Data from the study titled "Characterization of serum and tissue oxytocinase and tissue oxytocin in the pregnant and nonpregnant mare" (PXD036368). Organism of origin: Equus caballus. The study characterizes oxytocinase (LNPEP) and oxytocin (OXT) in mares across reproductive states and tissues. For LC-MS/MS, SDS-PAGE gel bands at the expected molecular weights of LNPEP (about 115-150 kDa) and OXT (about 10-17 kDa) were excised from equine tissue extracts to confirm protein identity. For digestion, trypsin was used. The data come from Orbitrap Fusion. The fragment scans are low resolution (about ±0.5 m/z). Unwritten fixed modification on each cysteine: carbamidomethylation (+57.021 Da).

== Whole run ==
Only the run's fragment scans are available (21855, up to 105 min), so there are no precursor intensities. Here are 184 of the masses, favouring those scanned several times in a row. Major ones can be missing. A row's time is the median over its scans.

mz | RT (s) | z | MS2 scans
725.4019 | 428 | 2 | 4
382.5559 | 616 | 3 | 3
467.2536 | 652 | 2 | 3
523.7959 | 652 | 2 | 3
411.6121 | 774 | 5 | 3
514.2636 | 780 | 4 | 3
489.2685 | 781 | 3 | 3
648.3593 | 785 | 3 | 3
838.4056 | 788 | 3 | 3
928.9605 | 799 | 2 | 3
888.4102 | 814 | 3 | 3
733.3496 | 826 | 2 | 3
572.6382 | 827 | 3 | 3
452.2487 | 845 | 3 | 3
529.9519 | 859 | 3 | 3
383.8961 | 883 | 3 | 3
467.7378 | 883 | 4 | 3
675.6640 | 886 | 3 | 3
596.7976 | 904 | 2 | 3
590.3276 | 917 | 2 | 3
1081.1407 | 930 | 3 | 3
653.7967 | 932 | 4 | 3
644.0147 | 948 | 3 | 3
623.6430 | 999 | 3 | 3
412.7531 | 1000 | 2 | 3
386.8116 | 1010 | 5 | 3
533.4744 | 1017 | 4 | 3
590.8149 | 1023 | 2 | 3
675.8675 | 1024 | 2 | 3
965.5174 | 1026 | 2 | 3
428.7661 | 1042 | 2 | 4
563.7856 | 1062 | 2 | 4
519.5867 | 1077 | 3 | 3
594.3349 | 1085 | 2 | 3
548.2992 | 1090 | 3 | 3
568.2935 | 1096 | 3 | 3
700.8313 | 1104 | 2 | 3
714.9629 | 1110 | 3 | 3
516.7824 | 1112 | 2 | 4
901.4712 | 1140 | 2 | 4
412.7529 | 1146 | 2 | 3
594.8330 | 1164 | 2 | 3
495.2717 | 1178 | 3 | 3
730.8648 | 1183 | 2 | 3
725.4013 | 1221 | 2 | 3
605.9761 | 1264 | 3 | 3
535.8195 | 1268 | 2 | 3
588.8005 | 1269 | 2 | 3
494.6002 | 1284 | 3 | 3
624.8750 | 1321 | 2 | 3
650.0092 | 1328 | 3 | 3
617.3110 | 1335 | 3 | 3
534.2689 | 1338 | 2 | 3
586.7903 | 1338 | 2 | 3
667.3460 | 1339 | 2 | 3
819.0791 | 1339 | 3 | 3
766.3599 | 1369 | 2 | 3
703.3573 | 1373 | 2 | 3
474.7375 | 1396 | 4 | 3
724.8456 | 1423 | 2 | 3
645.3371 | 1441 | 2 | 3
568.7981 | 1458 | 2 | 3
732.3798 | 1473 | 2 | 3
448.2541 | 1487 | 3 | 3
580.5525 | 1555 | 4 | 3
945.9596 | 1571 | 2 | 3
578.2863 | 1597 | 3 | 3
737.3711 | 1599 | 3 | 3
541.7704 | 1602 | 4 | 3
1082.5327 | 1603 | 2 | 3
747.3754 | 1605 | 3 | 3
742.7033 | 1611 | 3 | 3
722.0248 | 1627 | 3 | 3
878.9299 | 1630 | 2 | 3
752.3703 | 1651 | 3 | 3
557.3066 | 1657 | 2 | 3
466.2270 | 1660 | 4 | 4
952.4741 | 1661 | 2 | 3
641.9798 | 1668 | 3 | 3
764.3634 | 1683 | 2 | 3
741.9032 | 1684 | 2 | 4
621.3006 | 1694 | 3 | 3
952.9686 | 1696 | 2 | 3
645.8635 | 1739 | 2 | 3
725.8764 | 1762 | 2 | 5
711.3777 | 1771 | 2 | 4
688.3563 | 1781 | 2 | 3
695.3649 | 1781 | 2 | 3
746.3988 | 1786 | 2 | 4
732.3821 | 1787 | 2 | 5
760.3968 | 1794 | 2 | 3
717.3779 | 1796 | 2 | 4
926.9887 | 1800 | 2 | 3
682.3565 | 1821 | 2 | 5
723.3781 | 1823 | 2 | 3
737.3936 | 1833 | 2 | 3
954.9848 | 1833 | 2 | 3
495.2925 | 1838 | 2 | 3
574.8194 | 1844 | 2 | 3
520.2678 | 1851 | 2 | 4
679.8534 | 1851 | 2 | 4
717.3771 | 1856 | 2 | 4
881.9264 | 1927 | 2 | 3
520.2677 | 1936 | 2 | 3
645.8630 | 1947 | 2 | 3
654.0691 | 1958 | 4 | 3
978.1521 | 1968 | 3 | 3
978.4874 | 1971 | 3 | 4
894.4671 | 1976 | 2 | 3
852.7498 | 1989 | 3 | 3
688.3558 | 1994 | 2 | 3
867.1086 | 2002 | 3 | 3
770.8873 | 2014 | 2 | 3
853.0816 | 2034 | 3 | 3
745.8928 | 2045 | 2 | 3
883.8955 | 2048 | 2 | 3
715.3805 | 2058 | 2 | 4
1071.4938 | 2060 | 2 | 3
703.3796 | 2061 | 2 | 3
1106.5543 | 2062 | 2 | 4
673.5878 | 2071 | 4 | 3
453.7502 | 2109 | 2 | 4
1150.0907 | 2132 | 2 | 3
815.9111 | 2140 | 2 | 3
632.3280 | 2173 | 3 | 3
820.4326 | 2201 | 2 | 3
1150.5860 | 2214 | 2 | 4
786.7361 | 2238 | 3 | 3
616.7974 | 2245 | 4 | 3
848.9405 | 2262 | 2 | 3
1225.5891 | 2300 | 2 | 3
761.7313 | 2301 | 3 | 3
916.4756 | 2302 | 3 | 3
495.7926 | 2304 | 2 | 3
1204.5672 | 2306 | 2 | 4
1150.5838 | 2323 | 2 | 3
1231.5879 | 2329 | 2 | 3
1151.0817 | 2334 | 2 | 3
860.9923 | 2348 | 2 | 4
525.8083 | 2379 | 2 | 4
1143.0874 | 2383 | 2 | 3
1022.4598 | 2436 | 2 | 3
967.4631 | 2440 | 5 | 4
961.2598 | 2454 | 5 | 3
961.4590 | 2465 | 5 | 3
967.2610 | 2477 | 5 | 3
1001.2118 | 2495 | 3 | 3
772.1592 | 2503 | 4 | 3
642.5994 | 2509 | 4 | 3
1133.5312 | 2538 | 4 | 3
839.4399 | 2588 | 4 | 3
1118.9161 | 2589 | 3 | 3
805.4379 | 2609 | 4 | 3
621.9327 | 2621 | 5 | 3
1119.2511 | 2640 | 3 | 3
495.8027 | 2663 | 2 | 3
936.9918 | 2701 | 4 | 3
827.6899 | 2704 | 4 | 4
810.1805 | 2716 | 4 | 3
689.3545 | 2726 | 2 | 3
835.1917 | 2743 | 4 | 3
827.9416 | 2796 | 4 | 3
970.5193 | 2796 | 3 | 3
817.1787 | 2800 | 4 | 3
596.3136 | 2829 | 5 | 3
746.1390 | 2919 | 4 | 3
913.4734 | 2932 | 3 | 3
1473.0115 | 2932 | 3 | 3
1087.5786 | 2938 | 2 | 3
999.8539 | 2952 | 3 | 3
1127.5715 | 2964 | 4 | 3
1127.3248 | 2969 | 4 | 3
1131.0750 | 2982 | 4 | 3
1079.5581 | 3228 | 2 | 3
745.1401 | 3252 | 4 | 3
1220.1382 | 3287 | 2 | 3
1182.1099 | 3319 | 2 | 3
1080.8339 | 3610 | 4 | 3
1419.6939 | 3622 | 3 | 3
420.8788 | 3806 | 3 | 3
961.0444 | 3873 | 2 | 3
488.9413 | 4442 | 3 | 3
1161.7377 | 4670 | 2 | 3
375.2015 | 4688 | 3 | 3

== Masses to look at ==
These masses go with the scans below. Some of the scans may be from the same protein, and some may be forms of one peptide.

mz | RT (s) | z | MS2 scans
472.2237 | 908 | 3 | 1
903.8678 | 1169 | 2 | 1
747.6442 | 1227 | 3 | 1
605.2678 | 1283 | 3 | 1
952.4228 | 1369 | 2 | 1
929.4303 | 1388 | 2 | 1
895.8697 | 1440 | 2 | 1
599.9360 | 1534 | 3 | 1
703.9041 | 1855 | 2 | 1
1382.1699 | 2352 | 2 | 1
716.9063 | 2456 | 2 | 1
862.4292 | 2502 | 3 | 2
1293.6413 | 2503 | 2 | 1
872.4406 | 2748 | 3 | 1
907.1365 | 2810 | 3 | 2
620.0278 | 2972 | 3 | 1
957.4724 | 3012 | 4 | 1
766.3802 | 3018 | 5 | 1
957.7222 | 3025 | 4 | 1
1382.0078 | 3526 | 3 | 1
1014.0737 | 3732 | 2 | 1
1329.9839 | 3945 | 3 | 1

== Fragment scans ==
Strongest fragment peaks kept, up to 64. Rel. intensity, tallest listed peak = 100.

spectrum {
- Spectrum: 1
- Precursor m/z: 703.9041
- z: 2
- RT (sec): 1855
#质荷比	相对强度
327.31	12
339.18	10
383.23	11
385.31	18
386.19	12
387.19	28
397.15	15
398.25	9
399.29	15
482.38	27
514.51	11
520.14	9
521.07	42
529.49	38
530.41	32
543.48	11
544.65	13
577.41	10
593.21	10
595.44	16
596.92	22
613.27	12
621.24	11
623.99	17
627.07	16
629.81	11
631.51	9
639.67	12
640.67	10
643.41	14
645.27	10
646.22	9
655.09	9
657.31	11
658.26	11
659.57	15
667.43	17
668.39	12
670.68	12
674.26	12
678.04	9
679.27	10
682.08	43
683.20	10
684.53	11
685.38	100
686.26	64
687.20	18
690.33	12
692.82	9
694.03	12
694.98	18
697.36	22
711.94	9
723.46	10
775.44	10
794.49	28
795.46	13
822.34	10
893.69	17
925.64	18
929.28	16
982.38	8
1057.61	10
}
What each peak is: 385.31 y3; 482.38 y4; 514.51 b5; 577.41 y5-18; 595.44 y5; 596.92 y11^2+; 684.53 b7; 694.98 p-18^2+; 723.46 y6; 794.49 y7; 893.69 y8; 925.64 b9
Possible identities:
1. TLLDAVAQLPTHK, 99%
From: a variant or close relative of Xanthine dehydrogenase/oxidase (LOC100054601, A0A3Q2H3V8)

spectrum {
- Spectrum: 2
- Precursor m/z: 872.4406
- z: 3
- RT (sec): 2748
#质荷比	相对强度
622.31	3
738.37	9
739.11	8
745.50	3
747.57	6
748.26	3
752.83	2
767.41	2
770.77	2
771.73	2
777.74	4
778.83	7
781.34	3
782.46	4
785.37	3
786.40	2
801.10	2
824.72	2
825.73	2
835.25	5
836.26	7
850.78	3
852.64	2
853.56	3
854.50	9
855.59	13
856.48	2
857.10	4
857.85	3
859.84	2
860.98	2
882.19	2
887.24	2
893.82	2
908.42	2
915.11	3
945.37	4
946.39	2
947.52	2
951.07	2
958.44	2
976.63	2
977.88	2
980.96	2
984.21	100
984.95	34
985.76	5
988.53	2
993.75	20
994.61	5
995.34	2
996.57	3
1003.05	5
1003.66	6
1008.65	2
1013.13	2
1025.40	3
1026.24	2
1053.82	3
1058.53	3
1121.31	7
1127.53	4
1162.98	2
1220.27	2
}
What each peak is: 622.31 y6; 785.37 y7; 786.40 y7 M+1; 945.37 y8; 946.39 y8 M+1; 1058.53 y9
Possible identities:
1. VLFKPGTTQIEELVLCYGGM(+15.99)ADR picked at isotope +2, 75%
2. another sequence or form, 25%
From: a variant or close relative of Xanthine dehydrogenase/oxidase (LOC100054601, A0A3Q2H3V8), if the peptide is right

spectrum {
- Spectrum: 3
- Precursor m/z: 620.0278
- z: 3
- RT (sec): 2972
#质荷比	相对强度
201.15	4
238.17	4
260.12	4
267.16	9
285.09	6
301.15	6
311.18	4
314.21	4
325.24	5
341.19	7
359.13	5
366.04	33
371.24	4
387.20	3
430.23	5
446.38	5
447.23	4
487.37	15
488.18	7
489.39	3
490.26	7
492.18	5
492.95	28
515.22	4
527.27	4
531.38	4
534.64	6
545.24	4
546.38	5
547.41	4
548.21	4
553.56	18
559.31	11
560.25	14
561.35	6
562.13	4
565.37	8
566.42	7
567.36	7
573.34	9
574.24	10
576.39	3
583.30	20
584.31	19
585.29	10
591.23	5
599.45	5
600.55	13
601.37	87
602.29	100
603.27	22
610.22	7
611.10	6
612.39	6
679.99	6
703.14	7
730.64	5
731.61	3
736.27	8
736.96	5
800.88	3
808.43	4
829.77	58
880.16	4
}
What each peak is: 201.15 b2; 260.12 y2; 366.04 y6^2+; 387.20 b3; 553.56 y14^3+; 583.30 y5-18; 601.37 y5; 679.99 y12^2+; 829.77 y14^2+; 880.16 y15^2+
Possible identities:
1. VTWIQASTLKELLDLK, 98%
From: Xanthine dehydrogenase/oxidase (LOC100054601, A0A3Q2H3V8)

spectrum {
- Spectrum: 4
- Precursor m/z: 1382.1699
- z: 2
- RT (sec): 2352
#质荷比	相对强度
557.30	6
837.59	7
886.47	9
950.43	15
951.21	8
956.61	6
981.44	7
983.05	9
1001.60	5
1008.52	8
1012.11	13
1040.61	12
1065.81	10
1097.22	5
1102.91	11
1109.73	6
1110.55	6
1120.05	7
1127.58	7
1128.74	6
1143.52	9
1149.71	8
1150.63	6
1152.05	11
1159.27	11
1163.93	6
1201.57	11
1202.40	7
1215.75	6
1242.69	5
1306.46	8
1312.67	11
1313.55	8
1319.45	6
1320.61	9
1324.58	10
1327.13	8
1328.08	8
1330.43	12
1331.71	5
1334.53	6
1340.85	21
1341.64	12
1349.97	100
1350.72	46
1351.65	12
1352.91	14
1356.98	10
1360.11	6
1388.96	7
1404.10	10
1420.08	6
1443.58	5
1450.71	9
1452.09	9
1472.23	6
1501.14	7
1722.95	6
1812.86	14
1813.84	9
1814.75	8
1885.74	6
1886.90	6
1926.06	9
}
What each peak is: 837.59 y7; 950.43 y8; 1012.11 y18^2+; 1040.61 b9; 1127.58 b10; 1128.74 b10 M+1; 1312.67 b12; 1313.55 b12 M+1; 1450.71 y13; 1722.95 y16; 1812.86 b17; 1813.84 b17 M+1; 1885.74 y17; 1886.90 y17 M+1; 1926.06 b18
Possible identities:
1. IVALEVDHYSNAGNTLDLSEAIM(+15.99)DR picked at isotope +1, 90%
From: Xanthine dehydrogenase/oxidase (LOC100054601, A0A3Q2H3V8)

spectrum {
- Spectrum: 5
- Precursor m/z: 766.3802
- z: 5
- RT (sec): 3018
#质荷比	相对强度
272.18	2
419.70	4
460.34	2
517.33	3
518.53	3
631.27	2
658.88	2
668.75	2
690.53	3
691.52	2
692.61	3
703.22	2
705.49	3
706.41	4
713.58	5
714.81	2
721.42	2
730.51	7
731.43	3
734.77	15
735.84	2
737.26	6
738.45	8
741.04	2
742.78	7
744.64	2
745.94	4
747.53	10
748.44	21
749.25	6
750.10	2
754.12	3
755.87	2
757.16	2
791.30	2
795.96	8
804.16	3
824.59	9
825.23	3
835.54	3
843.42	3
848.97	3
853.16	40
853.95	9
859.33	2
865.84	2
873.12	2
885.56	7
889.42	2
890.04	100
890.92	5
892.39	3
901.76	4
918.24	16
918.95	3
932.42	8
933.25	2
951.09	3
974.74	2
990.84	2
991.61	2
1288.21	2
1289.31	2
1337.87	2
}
What each peak is: 272.18 b3; 419.70 y7^2+; 631.27 b6-17; 737.26 y6; 747.53 y14^2+; 748.44 y21-18^3+ or y21-17^3+; 804.16 y15^2+; 853.16 b24-18^3+
Possible identities:
1. TGLFNDETVFAKDEVTCVGHIIGAVVTDTPEHAQR picked at isotope +1, 80%
2. another sequence or form, 20%
From: Xanthine dehydrogenase/oxidase (LOC100054601, A0A3Q2H3V8), if the peptide is right

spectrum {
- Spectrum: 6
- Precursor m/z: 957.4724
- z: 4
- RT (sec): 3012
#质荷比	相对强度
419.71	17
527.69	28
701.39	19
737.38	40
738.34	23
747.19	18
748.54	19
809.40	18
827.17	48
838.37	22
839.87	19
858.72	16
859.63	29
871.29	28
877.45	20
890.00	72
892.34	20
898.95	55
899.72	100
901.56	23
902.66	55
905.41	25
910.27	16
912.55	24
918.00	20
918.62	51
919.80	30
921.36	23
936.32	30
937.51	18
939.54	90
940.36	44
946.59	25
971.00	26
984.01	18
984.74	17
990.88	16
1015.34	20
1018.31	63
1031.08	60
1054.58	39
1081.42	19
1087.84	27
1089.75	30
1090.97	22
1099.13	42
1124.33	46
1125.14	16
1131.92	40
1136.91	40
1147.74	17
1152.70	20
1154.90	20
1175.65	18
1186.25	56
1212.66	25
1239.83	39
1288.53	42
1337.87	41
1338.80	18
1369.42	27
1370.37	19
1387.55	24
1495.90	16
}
What each peak is: 419.71 y7^2+; 737.38 y6; 738.34 y6 M+1; 838.37 y7; 984.01 y27^3+; 1054.58 y9; 1081.42 y20^2+; 1099.13 y30^3+; 1124.33 b10; 1125.14 b10 M+1; 1136.91 y31^3+; 1186.25 y32^3+ or y22-18^2+; 1288.53 b24^2+; 1337.87 b25^2+; 1387.55 b26^2+
Possible identities:
1. TGLFNDETVFAKDEVTCVGHIIGAVVTDTPEHAQR, 90%
From: Xanthine dehydrogenase/oxidase (LOC100054601, A0A3Q2H3V8)

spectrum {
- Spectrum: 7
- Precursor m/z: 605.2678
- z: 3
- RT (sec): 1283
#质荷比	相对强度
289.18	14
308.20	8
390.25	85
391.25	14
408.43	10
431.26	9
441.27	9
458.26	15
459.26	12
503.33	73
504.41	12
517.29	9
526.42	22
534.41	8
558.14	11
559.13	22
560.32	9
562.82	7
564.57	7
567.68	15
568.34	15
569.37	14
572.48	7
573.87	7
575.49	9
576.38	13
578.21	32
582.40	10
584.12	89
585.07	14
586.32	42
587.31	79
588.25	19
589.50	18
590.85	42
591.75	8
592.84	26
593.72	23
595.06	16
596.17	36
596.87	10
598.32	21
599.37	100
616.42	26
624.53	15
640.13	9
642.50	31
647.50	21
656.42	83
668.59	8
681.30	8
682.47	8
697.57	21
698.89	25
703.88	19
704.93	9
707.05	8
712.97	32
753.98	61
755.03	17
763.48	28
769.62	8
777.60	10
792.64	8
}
What each peak is: 289.18 y3; 308.20 b2; 390.25 y4; 391.25 y4 M+1; 503.33 y5; 526.42 b8^2+; 616.42 y6; 640.13 y11^2+; 656.42 b10^2+; 697.57 y12^2+; 712.97 b11^2+; 753.98 y13^2+; 763.48 y7 or b12^2+
Possible identities:
1. CM(+15.99)LDRDEDM(+15.99)LITGGR, 99%
From: Xanthine dehydrogenase/oxidase (LOC100054601, A0A3Q2H3V8)

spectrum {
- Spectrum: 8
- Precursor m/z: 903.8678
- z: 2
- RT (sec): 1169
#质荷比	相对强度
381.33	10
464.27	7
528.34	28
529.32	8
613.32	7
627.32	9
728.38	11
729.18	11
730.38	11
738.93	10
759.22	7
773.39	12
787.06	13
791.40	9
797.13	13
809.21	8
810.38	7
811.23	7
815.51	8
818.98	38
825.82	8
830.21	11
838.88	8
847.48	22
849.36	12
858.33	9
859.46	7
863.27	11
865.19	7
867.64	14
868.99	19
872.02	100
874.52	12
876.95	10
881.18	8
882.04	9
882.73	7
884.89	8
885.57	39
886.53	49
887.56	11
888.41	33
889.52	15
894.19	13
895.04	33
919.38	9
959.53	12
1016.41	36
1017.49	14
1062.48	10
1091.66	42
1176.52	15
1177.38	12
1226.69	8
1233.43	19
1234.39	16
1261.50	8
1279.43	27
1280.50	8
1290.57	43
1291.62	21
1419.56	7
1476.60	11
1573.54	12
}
What each peak is: 381.33 y3; 528.34 y4; 529.32 y4 M+1; 613.32 b7-18; 627.32 y5; 728.38 y6; 738.93 y14^2+; 773.39 b8-18; 791.40 b8; 818.98 y15^2+; 830.21 b9-18; 847.48 y16^2+; 888.41 y7; 889.52 y7 M+1; 895.04 p-18^2+; 919.38 b10; 959.53 y8; 1016.41 y9; 1017.49 y9 M+1; 1176.52 y10; 1177.38 y10 M+1; 1233.43 y11; 1234.39 y11 M+1; 1261.50 b13-18; 1279.43 b13; 1280.50 b13 M+1; 1290.57 y12; 1291.62 y12 M+1; 1419.56 y13; 1476.60 y14; 1573.54 b15
Possible identities:
1. LGCGEGGCGACTVM(+15.99)FSK, 99%
From: Xanthine dehydrogenase/oxidase (LOC100054601, A0A3Q2H3V8)

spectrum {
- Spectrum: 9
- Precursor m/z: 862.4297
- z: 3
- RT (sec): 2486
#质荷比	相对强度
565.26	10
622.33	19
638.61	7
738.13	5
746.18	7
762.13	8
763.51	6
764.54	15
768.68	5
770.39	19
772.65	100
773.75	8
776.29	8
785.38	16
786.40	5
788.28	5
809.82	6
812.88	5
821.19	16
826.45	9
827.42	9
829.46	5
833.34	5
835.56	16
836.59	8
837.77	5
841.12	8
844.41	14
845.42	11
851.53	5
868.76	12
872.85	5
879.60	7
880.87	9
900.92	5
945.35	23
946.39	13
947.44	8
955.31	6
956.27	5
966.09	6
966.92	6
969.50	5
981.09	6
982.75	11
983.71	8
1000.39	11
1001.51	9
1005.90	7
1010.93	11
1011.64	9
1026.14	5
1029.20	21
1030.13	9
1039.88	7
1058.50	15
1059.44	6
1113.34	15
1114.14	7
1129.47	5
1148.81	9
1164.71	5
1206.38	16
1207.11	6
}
What each peak is: 565.26 y5; 622.33 y6; 764.54 b14^2+; 785.38 y7; 786.40 y7 M+1; 821.19 b15^2+; 826.45 b8-18; 844.41 b8; 945.35 y8; 946.39 y8 M+1; 982.75 b17^2+; 1010.93 b18^2+; 1058.50 y9; 1059.44 y9 M+1; 1113.34 b20^2+ or y20^2+; 1129.47 y10; 1148.81 b21^2+; 1206.38 b22^2+
Possible identities:
1. VLFKPGTTQIEELALCYGGM(+15.99)ADR, 99%
From: Xanthine dehydrogenase/oxidase (LOC100054601, A0A3Q2H3V8)

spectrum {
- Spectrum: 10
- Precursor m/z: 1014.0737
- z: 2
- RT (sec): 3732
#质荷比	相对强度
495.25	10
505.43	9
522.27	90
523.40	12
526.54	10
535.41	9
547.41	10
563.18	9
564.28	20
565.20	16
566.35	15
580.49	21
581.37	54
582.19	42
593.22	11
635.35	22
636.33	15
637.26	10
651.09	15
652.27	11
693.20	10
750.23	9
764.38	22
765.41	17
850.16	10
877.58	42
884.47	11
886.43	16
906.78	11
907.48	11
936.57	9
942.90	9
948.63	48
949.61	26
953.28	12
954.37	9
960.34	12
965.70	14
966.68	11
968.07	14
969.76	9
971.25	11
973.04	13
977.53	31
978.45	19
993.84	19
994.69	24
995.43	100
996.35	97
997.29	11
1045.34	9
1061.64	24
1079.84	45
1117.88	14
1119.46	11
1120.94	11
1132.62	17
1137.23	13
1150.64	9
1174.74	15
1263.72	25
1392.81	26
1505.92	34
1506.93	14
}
What each peak is: 522.27 y4; 523.40 y4 M+1; 635.35 y5; 764.38 y6; 877.58 y7; 948.63 y8; 949.61 y8 M+1; 1061.64 y9; 1079.84 b10; 1132.62 b11-18; 1150.64 b11; 1174.74 y10; 1263.72 b12; 1392.81 b13; 1505.92 b14; 1506.93 b14 M+1
Possible identities:
1. TLLGPEEILLAIEIPYSR, 99%
From: Xanthine dehydrogenase/oxidase (LOC100054601, A0A3Q2H3V8)

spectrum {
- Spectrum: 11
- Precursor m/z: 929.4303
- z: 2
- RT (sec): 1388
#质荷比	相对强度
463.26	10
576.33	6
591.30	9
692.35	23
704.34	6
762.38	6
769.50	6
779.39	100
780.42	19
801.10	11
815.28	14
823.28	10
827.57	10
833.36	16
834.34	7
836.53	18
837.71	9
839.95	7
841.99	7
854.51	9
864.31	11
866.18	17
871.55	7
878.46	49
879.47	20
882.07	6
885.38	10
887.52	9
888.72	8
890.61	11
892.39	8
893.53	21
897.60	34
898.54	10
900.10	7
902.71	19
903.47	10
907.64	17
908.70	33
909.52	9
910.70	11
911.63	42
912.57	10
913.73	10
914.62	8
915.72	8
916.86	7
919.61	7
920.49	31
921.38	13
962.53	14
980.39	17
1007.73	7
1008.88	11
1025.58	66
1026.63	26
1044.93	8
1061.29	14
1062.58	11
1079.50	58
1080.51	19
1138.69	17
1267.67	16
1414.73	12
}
What each peak is: 463.26 y4; 591.30 y5 or b6; 692.35 y6; 762.38 y7-17; 779.39 y7; 780.42 y7 M+1; 801.10 y14^2+; 815.28 b8-18; 833.36 b8; 834.34 b8 M+1; 836.53 y15^2+; 878.46 y8; 879.47 y8 M+1; 920.49 p-18^2+; 980.39 b9; 1025.58 y9; 1026.63 y9 M+1; 1079.50 b10; 1080.51 b10 M+1; 1138.69 y10; 1267.67 y11; 1414.73 y12
Possible identities:
1. GEAGEM(+15.99)ELFVSTQNTTK, 99%
From: a variant or close relative of Xanthine dehydrogenase/oxidase (LOC100054601, A0A3Q2H3V8)

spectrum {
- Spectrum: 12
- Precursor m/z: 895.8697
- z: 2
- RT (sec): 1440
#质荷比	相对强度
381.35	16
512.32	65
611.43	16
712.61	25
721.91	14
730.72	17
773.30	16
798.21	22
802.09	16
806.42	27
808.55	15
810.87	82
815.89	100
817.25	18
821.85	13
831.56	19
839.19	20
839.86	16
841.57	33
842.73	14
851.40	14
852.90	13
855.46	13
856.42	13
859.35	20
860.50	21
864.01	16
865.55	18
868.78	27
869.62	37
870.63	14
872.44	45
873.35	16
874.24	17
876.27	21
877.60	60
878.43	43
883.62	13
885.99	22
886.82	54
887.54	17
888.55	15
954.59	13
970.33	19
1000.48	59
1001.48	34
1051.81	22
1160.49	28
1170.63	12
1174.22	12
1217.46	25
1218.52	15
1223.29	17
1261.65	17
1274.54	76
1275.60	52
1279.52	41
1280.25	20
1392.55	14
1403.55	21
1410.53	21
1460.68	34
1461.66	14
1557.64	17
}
Against scan 8, this peptide measures about 16.00 Da lighter. Recurring here: scan 8's b13 and y3. Shifted by that mass: scan 8's b15 to 1557.64, y4 to 512.32, y5 to 611.43, y7 to 872.44, y9 to 1000.48.
What each peak is: 381.35 y3; 512.32 y4; 611.43 y5; 773.30 b8-18; 810.87 y15^2+; 855.46 y7-17; 872.44 y7; 873.35 y7 M+1; 886.82 p-18^2+; 1000.48 y9; 1001.48 y9 M+1; 1160.49 y10; 1217.46 y11; 1218.52 y11 M+1; 1274.54 y12; 1275.60 y12 M+1; 1279.52 b13; 1392.55 b14-18; 1403.55 y13; 1410.53 b14; 1460.68 y14; 1461.66 y14 M+1; 1557.64 b15
Possible identities:
1. LGCGEGGCGACTVMFSK, 99%
From: Xanthine dehydrogenase/oxidase (LOC100054601, A0A3Q2H3V8)

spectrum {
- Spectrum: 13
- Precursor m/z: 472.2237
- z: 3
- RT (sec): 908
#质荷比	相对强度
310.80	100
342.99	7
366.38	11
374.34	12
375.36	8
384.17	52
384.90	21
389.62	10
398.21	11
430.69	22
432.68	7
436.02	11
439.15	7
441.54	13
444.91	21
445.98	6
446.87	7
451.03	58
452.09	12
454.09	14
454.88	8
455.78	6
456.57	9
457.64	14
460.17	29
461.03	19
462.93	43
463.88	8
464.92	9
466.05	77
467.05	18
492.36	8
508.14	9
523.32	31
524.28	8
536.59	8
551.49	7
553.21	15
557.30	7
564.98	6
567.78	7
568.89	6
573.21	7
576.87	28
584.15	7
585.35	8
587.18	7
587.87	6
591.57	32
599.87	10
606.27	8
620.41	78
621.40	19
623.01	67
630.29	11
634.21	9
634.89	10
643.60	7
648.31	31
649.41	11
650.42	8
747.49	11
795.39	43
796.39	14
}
What each peak is: 310.80 y5^2+; 384.17 y6^2+; 398.21 b6^2+; 446.87 b7^2+; 523.32 y4; 524.28 y4 M+1; 576.87 y9^2+; 620.41 y5; 621.40 y5 M+1; 630.29 b5-18; 648.31 b5; 649.41 b5 M+1; 795.39 b6; 796.39 b6 M+1
Possible identities:
1. M(+15.99)DHTFFPGYRK, 99%
From: Xanthine dehydrogenase/oxidase (LOC100054601, A0A3Q2H3V8)

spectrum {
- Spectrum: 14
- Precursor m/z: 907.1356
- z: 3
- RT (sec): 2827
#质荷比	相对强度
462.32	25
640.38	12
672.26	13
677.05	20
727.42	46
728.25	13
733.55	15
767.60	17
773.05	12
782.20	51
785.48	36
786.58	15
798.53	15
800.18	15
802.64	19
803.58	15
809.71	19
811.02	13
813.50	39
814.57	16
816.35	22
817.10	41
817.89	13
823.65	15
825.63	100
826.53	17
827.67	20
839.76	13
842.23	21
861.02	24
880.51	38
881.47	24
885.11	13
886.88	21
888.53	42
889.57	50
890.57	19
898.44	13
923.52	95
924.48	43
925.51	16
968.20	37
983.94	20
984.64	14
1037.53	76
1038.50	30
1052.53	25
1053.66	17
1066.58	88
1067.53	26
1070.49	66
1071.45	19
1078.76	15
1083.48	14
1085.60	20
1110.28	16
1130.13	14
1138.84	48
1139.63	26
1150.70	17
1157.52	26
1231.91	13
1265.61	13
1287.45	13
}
What each peak is: 462.32 y9^2+; 677.05 y13^2+; 727.42 y7; 728.25 y7 M+1; 733.55 y14^2+; 782.20 y15^2+; 785.48 b9 or b17^2+; 825.63 y16^2+; 842.23 b18^2+; 861.02 y17^2+; 880.51 b10-18; 898.44 b10; 923.52 y9; 924.48 y9 M+1; 968.20 y19^2+; 1037.53 y10; 1038.50 y10 M+1; 1070.49 b22^2+ or b12; 1110.28 y22^2+; 1138.84 y23^2+; 1150.70 y11; 1231.91 y25^2+; 1265.61 y12; 1287.45 b27^2+
Possible identities:
1. SVASVGGNIITASPISDLNPVFM(+15.99)ASGAK, 90%
2. SVASIGGNVITASPISDLNPVFM(+15.99)ASGAK, 10%
From: Xanthine dehydrogenase/oxidase (LOC100054601, A0A3Q2H3V8)

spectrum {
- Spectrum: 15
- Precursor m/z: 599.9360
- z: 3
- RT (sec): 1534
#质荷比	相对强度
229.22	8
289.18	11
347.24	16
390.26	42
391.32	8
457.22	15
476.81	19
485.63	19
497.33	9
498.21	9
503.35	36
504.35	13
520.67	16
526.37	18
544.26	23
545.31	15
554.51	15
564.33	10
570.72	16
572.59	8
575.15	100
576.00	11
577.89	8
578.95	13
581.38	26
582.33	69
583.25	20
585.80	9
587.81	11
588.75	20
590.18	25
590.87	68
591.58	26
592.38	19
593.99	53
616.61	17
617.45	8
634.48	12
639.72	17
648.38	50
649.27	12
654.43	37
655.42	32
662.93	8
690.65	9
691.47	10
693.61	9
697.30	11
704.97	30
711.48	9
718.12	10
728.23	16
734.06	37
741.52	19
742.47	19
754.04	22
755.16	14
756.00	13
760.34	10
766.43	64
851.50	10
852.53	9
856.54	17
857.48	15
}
Relative to scan 7, the neutral mass is about 16.00 Da lighter. Recurring here: that scan's y3, y4, y5, y12^2+ and y13^2+. Shifted by that mass, divided by the ion's charge: that scan's b10^2+ to 648.38, b11^2+ to 704.97.
What each peak is: 289.18 y3; 390.26 y4; 391.32 y4 M+1; 503.35 y5; 593.99 p-18^3+; 648.38 b10^2+; 697.30 y12^2+; 704.97 b11^2+; 754.04 y13^2+
Possible identities:
1. CMLDRDEDM(+15.99)LITGGR, 99%
From: Xanthine dehydrogenase/oxidase (LOC100054601, A0A3Q2H3V8)

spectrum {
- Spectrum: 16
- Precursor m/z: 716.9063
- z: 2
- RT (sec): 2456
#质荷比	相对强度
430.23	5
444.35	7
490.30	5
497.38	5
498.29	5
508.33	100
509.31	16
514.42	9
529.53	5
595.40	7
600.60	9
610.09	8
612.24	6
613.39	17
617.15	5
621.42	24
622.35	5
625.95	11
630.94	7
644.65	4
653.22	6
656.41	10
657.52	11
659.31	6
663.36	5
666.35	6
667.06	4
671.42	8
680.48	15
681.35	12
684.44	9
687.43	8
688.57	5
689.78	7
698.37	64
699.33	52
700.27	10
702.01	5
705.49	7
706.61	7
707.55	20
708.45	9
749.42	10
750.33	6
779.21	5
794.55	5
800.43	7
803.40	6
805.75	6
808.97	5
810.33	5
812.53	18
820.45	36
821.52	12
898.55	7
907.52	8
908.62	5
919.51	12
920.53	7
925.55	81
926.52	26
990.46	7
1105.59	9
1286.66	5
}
What each peak is: 490.30 y4-18; 508.33 y4; 509.31 y4 M+1; 514.42 b5; 595.40 b6-18; 613.39 b6; 621.42 y5; 622.35 y5 M+1; 656.41 a7; 657.52 y12-18^2+; 684.44 b7; 749.42 y6; 794.55 b8-18; 803.40 y7-17; 812.53 b8; 820.45 y7; 821.52 y7 M+1; 907.52 b9-18; 919.51 y8; 920.53 y8 M+1; 925.55 b9; 926.52 b9 M+1; 1105.59 y10; 1286.66 b12
Possible identities:
1. TLLDAVAQLPTYK, 99%
From: Xanthine dehydrogenase/oxidase (LOC100054601, A0A3Q2H3V8)

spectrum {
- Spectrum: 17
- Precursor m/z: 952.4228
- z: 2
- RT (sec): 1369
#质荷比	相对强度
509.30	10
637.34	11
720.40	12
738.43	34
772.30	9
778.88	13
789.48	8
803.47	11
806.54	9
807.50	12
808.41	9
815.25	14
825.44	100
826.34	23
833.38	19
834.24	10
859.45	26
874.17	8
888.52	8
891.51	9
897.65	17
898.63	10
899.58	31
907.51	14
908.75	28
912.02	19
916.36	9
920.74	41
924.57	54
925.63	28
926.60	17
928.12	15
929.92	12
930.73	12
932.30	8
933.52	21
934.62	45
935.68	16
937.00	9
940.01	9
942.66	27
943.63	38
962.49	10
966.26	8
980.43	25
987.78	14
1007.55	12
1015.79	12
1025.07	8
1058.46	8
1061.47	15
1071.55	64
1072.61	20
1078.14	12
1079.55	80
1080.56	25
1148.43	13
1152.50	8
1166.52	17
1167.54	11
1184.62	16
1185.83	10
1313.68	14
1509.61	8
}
What each peak is: 509.30 y4; 637.34 y5; 720.40 y6-18 or b7; 738.43 y6; 825.44 y7; 826.34 y7 M+1; 833.38 b8; 834.24 b8 M+1; 859.45 y15^2+; 907.51 y8-17; 924.57 y8; 925.63 y8 M+1; 943.63 p-18^2+; 962.49 b9-18; 980.43 b9; 1061.47 b10-18; 1071.55 y9; 1072.61 y9 M+1; 1079.55 b10; 1080.56 b10 M+1; 1166.52 b11; 1167.54 b11 M+1; 1184.62 y10; 1313.68 y11; 1509.61 b14
Possible identities:
1. GEAGEM(+15.99)ELFVSTQNTM(+15.99)K, 99%
From: Xanthine dehydrogenase/oxidase (LOC100054601, A0A3Q2H3V8)

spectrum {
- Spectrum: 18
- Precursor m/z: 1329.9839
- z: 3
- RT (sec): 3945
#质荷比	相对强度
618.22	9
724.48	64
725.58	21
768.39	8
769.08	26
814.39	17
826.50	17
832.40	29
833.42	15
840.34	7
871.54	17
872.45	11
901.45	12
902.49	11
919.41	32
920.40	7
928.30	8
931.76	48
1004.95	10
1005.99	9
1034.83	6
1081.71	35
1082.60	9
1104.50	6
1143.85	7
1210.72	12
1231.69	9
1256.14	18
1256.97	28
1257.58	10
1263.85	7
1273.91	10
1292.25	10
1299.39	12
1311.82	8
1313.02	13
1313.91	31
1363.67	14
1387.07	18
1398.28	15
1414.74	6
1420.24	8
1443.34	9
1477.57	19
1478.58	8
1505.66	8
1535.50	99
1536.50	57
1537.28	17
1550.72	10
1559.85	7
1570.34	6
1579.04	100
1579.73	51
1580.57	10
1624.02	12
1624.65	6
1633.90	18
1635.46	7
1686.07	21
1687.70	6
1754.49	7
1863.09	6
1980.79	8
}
What each peak is: 618.22 b5; 724.48 y6; 725.58 y6 M+1; 769.08 y13^2+; 814.39 b7-18; 826.50 y14^2+; 832.40 b7; 833.42 b7 M+1; 871.54 y7; 872.45 y7 M+1; 901.45 b8-18; 919.41 b8; 920.40 b8 M+1; 931.76 y16^2+; 1004.95 y17^2+; 1081.71 y9; 1082.60 y9 M+1; 1210.72 y10; 1256.14 y21^2+; 1313.02 y22^2+; 1363.67 b12; 1387.07 y23^2+; 1443.34 y24^2+; 1535.50 y26^2+; 1550.72 b27-18^2+ or b27-17^2+; 1579.04 y27^2+; 1624.02 b28-18^2+; 1633.90 y14-18; 1635.46 y28^2+; 1686.07 y29^2+
Possible identities:
1. DQM(+15.99)QVTLSPSLFNPEEFM(+15.99)PLDPTQEPIFPPELLR, 90%
From: Xanthine dehydrogenase/oxidase (LOC100054601, A0A3Q2H3V8)

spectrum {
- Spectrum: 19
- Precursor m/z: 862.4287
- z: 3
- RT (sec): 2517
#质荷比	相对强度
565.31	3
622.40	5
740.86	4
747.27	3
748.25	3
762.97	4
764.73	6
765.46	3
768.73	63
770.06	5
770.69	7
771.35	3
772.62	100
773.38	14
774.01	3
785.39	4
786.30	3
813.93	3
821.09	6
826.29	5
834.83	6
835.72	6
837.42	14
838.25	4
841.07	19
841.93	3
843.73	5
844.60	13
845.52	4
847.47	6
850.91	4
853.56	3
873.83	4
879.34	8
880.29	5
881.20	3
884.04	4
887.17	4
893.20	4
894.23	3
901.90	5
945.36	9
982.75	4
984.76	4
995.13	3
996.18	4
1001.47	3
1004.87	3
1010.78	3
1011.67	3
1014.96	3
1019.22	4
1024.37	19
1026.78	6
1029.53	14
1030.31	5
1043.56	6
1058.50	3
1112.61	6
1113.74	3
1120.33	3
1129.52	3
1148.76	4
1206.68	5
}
The same precursor as scan 9. Shared peaks include that scan's b8, y7, y8, y9 and y10.
What each peak is: 785.39 y7; 844.60 b8; 845.52 b8 M+1; 945.36 y8; 1058.50 y9; 1129.52 y10
Possible identities:
1. VLFKPGTTQIEELALCYGGM(+15.99)ADR, 90%
From: Xanthine dehydrogenase/oxidase (LOC100054601, A0A3Q2H3V8)

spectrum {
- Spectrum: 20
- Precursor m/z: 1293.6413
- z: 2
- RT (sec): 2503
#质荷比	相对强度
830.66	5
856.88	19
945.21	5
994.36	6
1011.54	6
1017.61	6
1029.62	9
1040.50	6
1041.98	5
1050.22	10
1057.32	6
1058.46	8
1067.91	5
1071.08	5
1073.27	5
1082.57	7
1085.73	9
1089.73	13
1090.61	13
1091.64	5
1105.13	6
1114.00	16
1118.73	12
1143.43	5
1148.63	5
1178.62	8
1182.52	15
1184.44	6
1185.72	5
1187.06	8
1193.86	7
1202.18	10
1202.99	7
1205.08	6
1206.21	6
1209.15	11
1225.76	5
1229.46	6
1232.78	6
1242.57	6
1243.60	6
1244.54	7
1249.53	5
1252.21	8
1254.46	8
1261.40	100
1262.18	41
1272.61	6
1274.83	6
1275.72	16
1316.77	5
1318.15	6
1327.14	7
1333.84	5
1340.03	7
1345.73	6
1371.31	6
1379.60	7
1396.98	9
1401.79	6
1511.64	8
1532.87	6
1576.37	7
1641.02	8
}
What each peak is: 1058.46 y9; 1085.73 b10; 1114.00 y20^2+; 1187.06 y21^2+; 1242.57 y11; 1641.02 b15
Possible identities:
1. VLFKPGTTQIEELALCYGGM(+15.99)ADR picked at isotope +1, 90%
From: Xanthine dehydrogenase/oxidase (LOC100054601, A0A3Q2H3V8)

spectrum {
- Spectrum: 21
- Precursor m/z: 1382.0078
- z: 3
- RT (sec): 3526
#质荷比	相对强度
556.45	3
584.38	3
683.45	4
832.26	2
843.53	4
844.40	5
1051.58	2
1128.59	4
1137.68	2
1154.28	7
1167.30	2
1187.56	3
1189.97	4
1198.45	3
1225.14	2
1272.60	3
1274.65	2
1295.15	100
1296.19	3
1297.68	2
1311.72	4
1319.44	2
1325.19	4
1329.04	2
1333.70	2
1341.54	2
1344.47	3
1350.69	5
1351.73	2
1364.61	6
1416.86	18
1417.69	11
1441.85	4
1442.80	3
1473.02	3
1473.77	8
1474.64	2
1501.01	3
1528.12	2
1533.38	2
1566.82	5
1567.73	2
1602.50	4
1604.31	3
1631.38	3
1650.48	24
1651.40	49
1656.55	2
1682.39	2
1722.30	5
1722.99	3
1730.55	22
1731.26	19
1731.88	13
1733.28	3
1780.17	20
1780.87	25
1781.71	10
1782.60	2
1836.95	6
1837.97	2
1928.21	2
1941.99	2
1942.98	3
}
What each peak is: 584.38 b5; 683.45 b6; 843.53 b7; 1128.59 b20-18^2+; 1189.97 y22^2+; 1295.15 b23^2+ or y35^3+; 1416.86 y26^2+; 1473.77 y27^2+; 1566.82 y28^2+; 1602.50 y29^2+; 1650.48 y30^2+; 1656.55 b30^2+; 1730.55 y31^2+; 1780.17 y32^2+; 1836.95 y33^2+; 1941.99 y35^2+
Possible identities:
1. LFPLIVCPAWIPELN(+0.98)SVEHGEEGISFGASCPLSCVEK picked at isotope +1, 90%
From: Xanthine dehydrogenase/oxidase (LOC100054601, A0A3Q2H3V8)

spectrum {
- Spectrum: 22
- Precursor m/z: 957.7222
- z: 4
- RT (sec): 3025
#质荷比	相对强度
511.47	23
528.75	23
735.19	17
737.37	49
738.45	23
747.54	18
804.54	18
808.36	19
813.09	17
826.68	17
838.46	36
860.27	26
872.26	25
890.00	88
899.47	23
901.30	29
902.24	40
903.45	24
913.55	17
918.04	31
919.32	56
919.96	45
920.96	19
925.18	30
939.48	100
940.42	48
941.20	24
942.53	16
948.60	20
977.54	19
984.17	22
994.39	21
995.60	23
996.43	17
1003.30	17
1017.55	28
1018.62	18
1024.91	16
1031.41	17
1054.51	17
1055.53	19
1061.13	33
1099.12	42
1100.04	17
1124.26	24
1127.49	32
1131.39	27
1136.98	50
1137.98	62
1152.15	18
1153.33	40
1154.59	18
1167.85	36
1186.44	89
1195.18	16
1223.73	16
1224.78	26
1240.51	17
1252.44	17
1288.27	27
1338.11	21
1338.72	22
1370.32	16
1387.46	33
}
What each peak is: 511.47 y4; 737.37 y6; 738.45 y6 M+1; 747.54 y14^2+; 838.46 y7; 901.30 y17^2+; 977.54 b9; 984.17 y27^3+; 1054.51 y9; 1099.12 y30^3+; 1136.98 y31^3+; 1152.15 b32^3+; 1153.33 y10; 1167.85 b21^2+; 1195.18 y22^2+; 1288.27 b24^2+; 1338.11 b25^2+; 1387.46 b26^2+
Possible identities:
1. TGLFNDETVFAKDEVTCVGHIIGAVVTDTPEHAQR picked at isotope +1, 85%
2. another sequence or form, 15%
From: Xanthine dehydrogenase/oxidase (LOC100054601, A0A3Q2H3V8)

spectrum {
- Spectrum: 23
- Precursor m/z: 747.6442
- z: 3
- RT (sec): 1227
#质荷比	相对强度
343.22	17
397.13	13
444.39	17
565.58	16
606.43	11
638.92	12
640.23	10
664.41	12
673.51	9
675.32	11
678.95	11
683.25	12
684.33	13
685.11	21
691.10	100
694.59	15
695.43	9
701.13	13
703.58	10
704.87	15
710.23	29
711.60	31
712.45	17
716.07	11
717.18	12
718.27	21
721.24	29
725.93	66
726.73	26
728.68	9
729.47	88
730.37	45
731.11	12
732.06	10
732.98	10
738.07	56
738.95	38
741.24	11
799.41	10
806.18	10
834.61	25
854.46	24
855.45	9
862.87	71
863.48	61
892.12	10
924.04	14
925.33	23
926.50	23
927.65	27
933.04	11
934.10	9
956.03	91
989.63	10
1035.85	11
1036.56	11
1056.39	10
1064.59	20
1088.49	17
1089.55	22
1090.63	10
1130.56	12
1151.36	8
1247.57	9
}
Relative to scan 8, the neutral mass is about 434.19 Da heavier. Moved by the same mass, divided by the ion's charge: that scan's y14^2+ to 956.03 (y17^2+ here), y15^2+ to 1035.85 (y18^2+ here), y16^2+ to 1064.59 (y19^2+ here).
What each peak is: 640.23 b13^2+; 691.10 y18^3+; 710.23 y19^3+; 725.93 y12^2+; 806.18 y13^2+; 834.61 y14^2+; 862.87 y15^2+; 927.65 y16^2+; 956.03 y17^2+; 1035.85 y18^2+; 1064.59 y19^2+
Possible identities:
1. LGCGEGGCGACTVM(+15.99)FSKYDR, 90%
From: Xanthine dehydrogenase/oxidase (LOC100054601, A0A3Q2H3V8)

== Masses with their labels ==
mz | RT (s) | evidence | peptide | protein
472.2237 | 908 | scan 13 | M(+15.99)DHTFFPGYRK | Xanthine dehydrogenase/oxidase (A0A3Q2H3V8)
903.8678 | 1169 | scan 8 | LGCGEGGCGACTVM(+15.99)FSK | Xanthine dehydrogenase/oxidase (A0A3Q2H3V8)
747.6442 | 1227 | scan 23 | LGCGEGGCGACTVM(+15.99)FSKYDR | Xanthine dehydrogenase/oxidase (A0A3Q2H3V8)
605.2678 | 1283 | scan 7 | CM(+15.99)LDRDEDM(+15.99)LITGGR | Xanthine dehydrogenase/oxidase (A0A3Q2H3V8)
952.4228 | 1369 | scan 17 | GEAGEM(+15.99)ELFVSTQNTM(+15.99)K | Xanthine dehydrogenase/oxidase (A0A3Q2H3V8)
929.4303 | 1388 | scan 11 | GEAGEM(+15.99)ELFVSTQNTTK | a variant or close relative of Xanthine dehydrogenase/oxidase (A0A3Q2H3V8)
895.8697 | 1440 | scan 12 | LGCGEGGCGACTVMFSK | Xanthine dehydrogenase/oxidase (A0A3Q2H3V8)
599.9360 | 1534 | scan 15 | CMLDRDEDM(+15.99)LITGGR | Xanthine dehydrogenase/oxidase (A0A3Q2H3V8)
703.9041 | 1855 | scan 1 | TLLDAVAQLPTHK | a variant or close relative of Xanthine dehydrogenase/oxidase (A0A3Q2H3V8)
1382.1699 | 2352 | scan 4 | IVALEVDHYSNAGNTLDLSEAIM(+15.99)DR picked at isotope +1 | Xanthine dehydrogenase/oxidase (A0A3Q2H3V8)
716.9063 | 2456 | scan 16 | TLLDAVAQLPTYK | Xanthine dehydrogenase/oxidase (A0A3Q2H3V8)
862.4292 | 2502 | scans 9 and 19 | VLFKPGTTQIEELALCYGGM(+15.99)ADR | Xanthine dehydrogenase/oxidase (A0A3Q2H3V8)
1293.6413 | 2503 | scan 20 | VLFKPGTTQIEELALCYGGM(+15.99)ADR picked at isotope +1 | Xanthine dehydrogenase/oxidase (A0A3Q2H3V8)
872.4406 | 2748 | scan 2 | VLFKPGTTQIEELVLCYGGM(+15.99)ADR picked at isotope +2 (uncertain) | a variant or close relative of Xanthine dehydrogenase/oxidase (A0A3Q2H3V8), if the peptide is right
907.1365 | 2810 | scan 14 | SVASVGGNIITASPISDLNPVFM(+15.99)ASGAK | Xanthine dehydrogenase/oxidase (A0A3Q2H3V8)
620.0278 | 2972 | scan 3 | VTWIQASTLKELLDLK | Xanthine dehydrogenase/oxidase (A0A3Q2H3V8)
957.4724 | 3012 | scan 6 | TGLFNDETVFAKDEVTCVGHIIGAVVTDTPEHAQR | Xanthine dehydrogenase/oxidase (A0A3Q2H3V8)
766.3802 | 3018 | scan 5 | TGLFNDETVFAKDEVTCVGHIIGAVVTDTPEHAQR picked at isotope +1 (uncertain) | Xanthine dehydrogenase/oxidase (A0A3Q2H3V8), if the peptide is right
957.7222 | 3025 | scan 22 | TGLFNDETVFAKDEVTCVGHIIGAVVTDTPEHAQR picked at isotope +1 | Xanthine dehydrogenase/oxidase (A0A3Q2H3V8)
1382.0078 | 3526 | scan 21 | LFPLIVCPAWIPELN(+0.98)SVEHGEEGISFGASCPLSCVEK picked at isotope +1 | Xanthine dehydrogenase/oxidase (A0A3Q2H3V8)
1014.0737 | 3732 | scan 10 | TLLGPEEILLAIEIPYSR | Xanthine dehydrogenase/oxidase (A0A3Q2H3V8)
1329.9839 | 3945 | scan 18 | DQM(+15.99)QVTLSPSLFNPEEFM(+15.99)PLDPTQEPIFPPELLR | Xanthine dehydrogenase/oxidase (A0A3Q2H3V8)

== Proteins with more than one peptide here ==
- Scans 1, 3, 4, 6, 7, 8, 9, 10, 11, 12, 13, 14, 15, 16, 17, 18, 19, 20, 21, 22 and 23: 16 peptides of Xanthine dehydrogenase/oxidase (LOC100054601, A0A3Q2H3V8) or of its close relatives. Scans 2 and 5 may belong here too.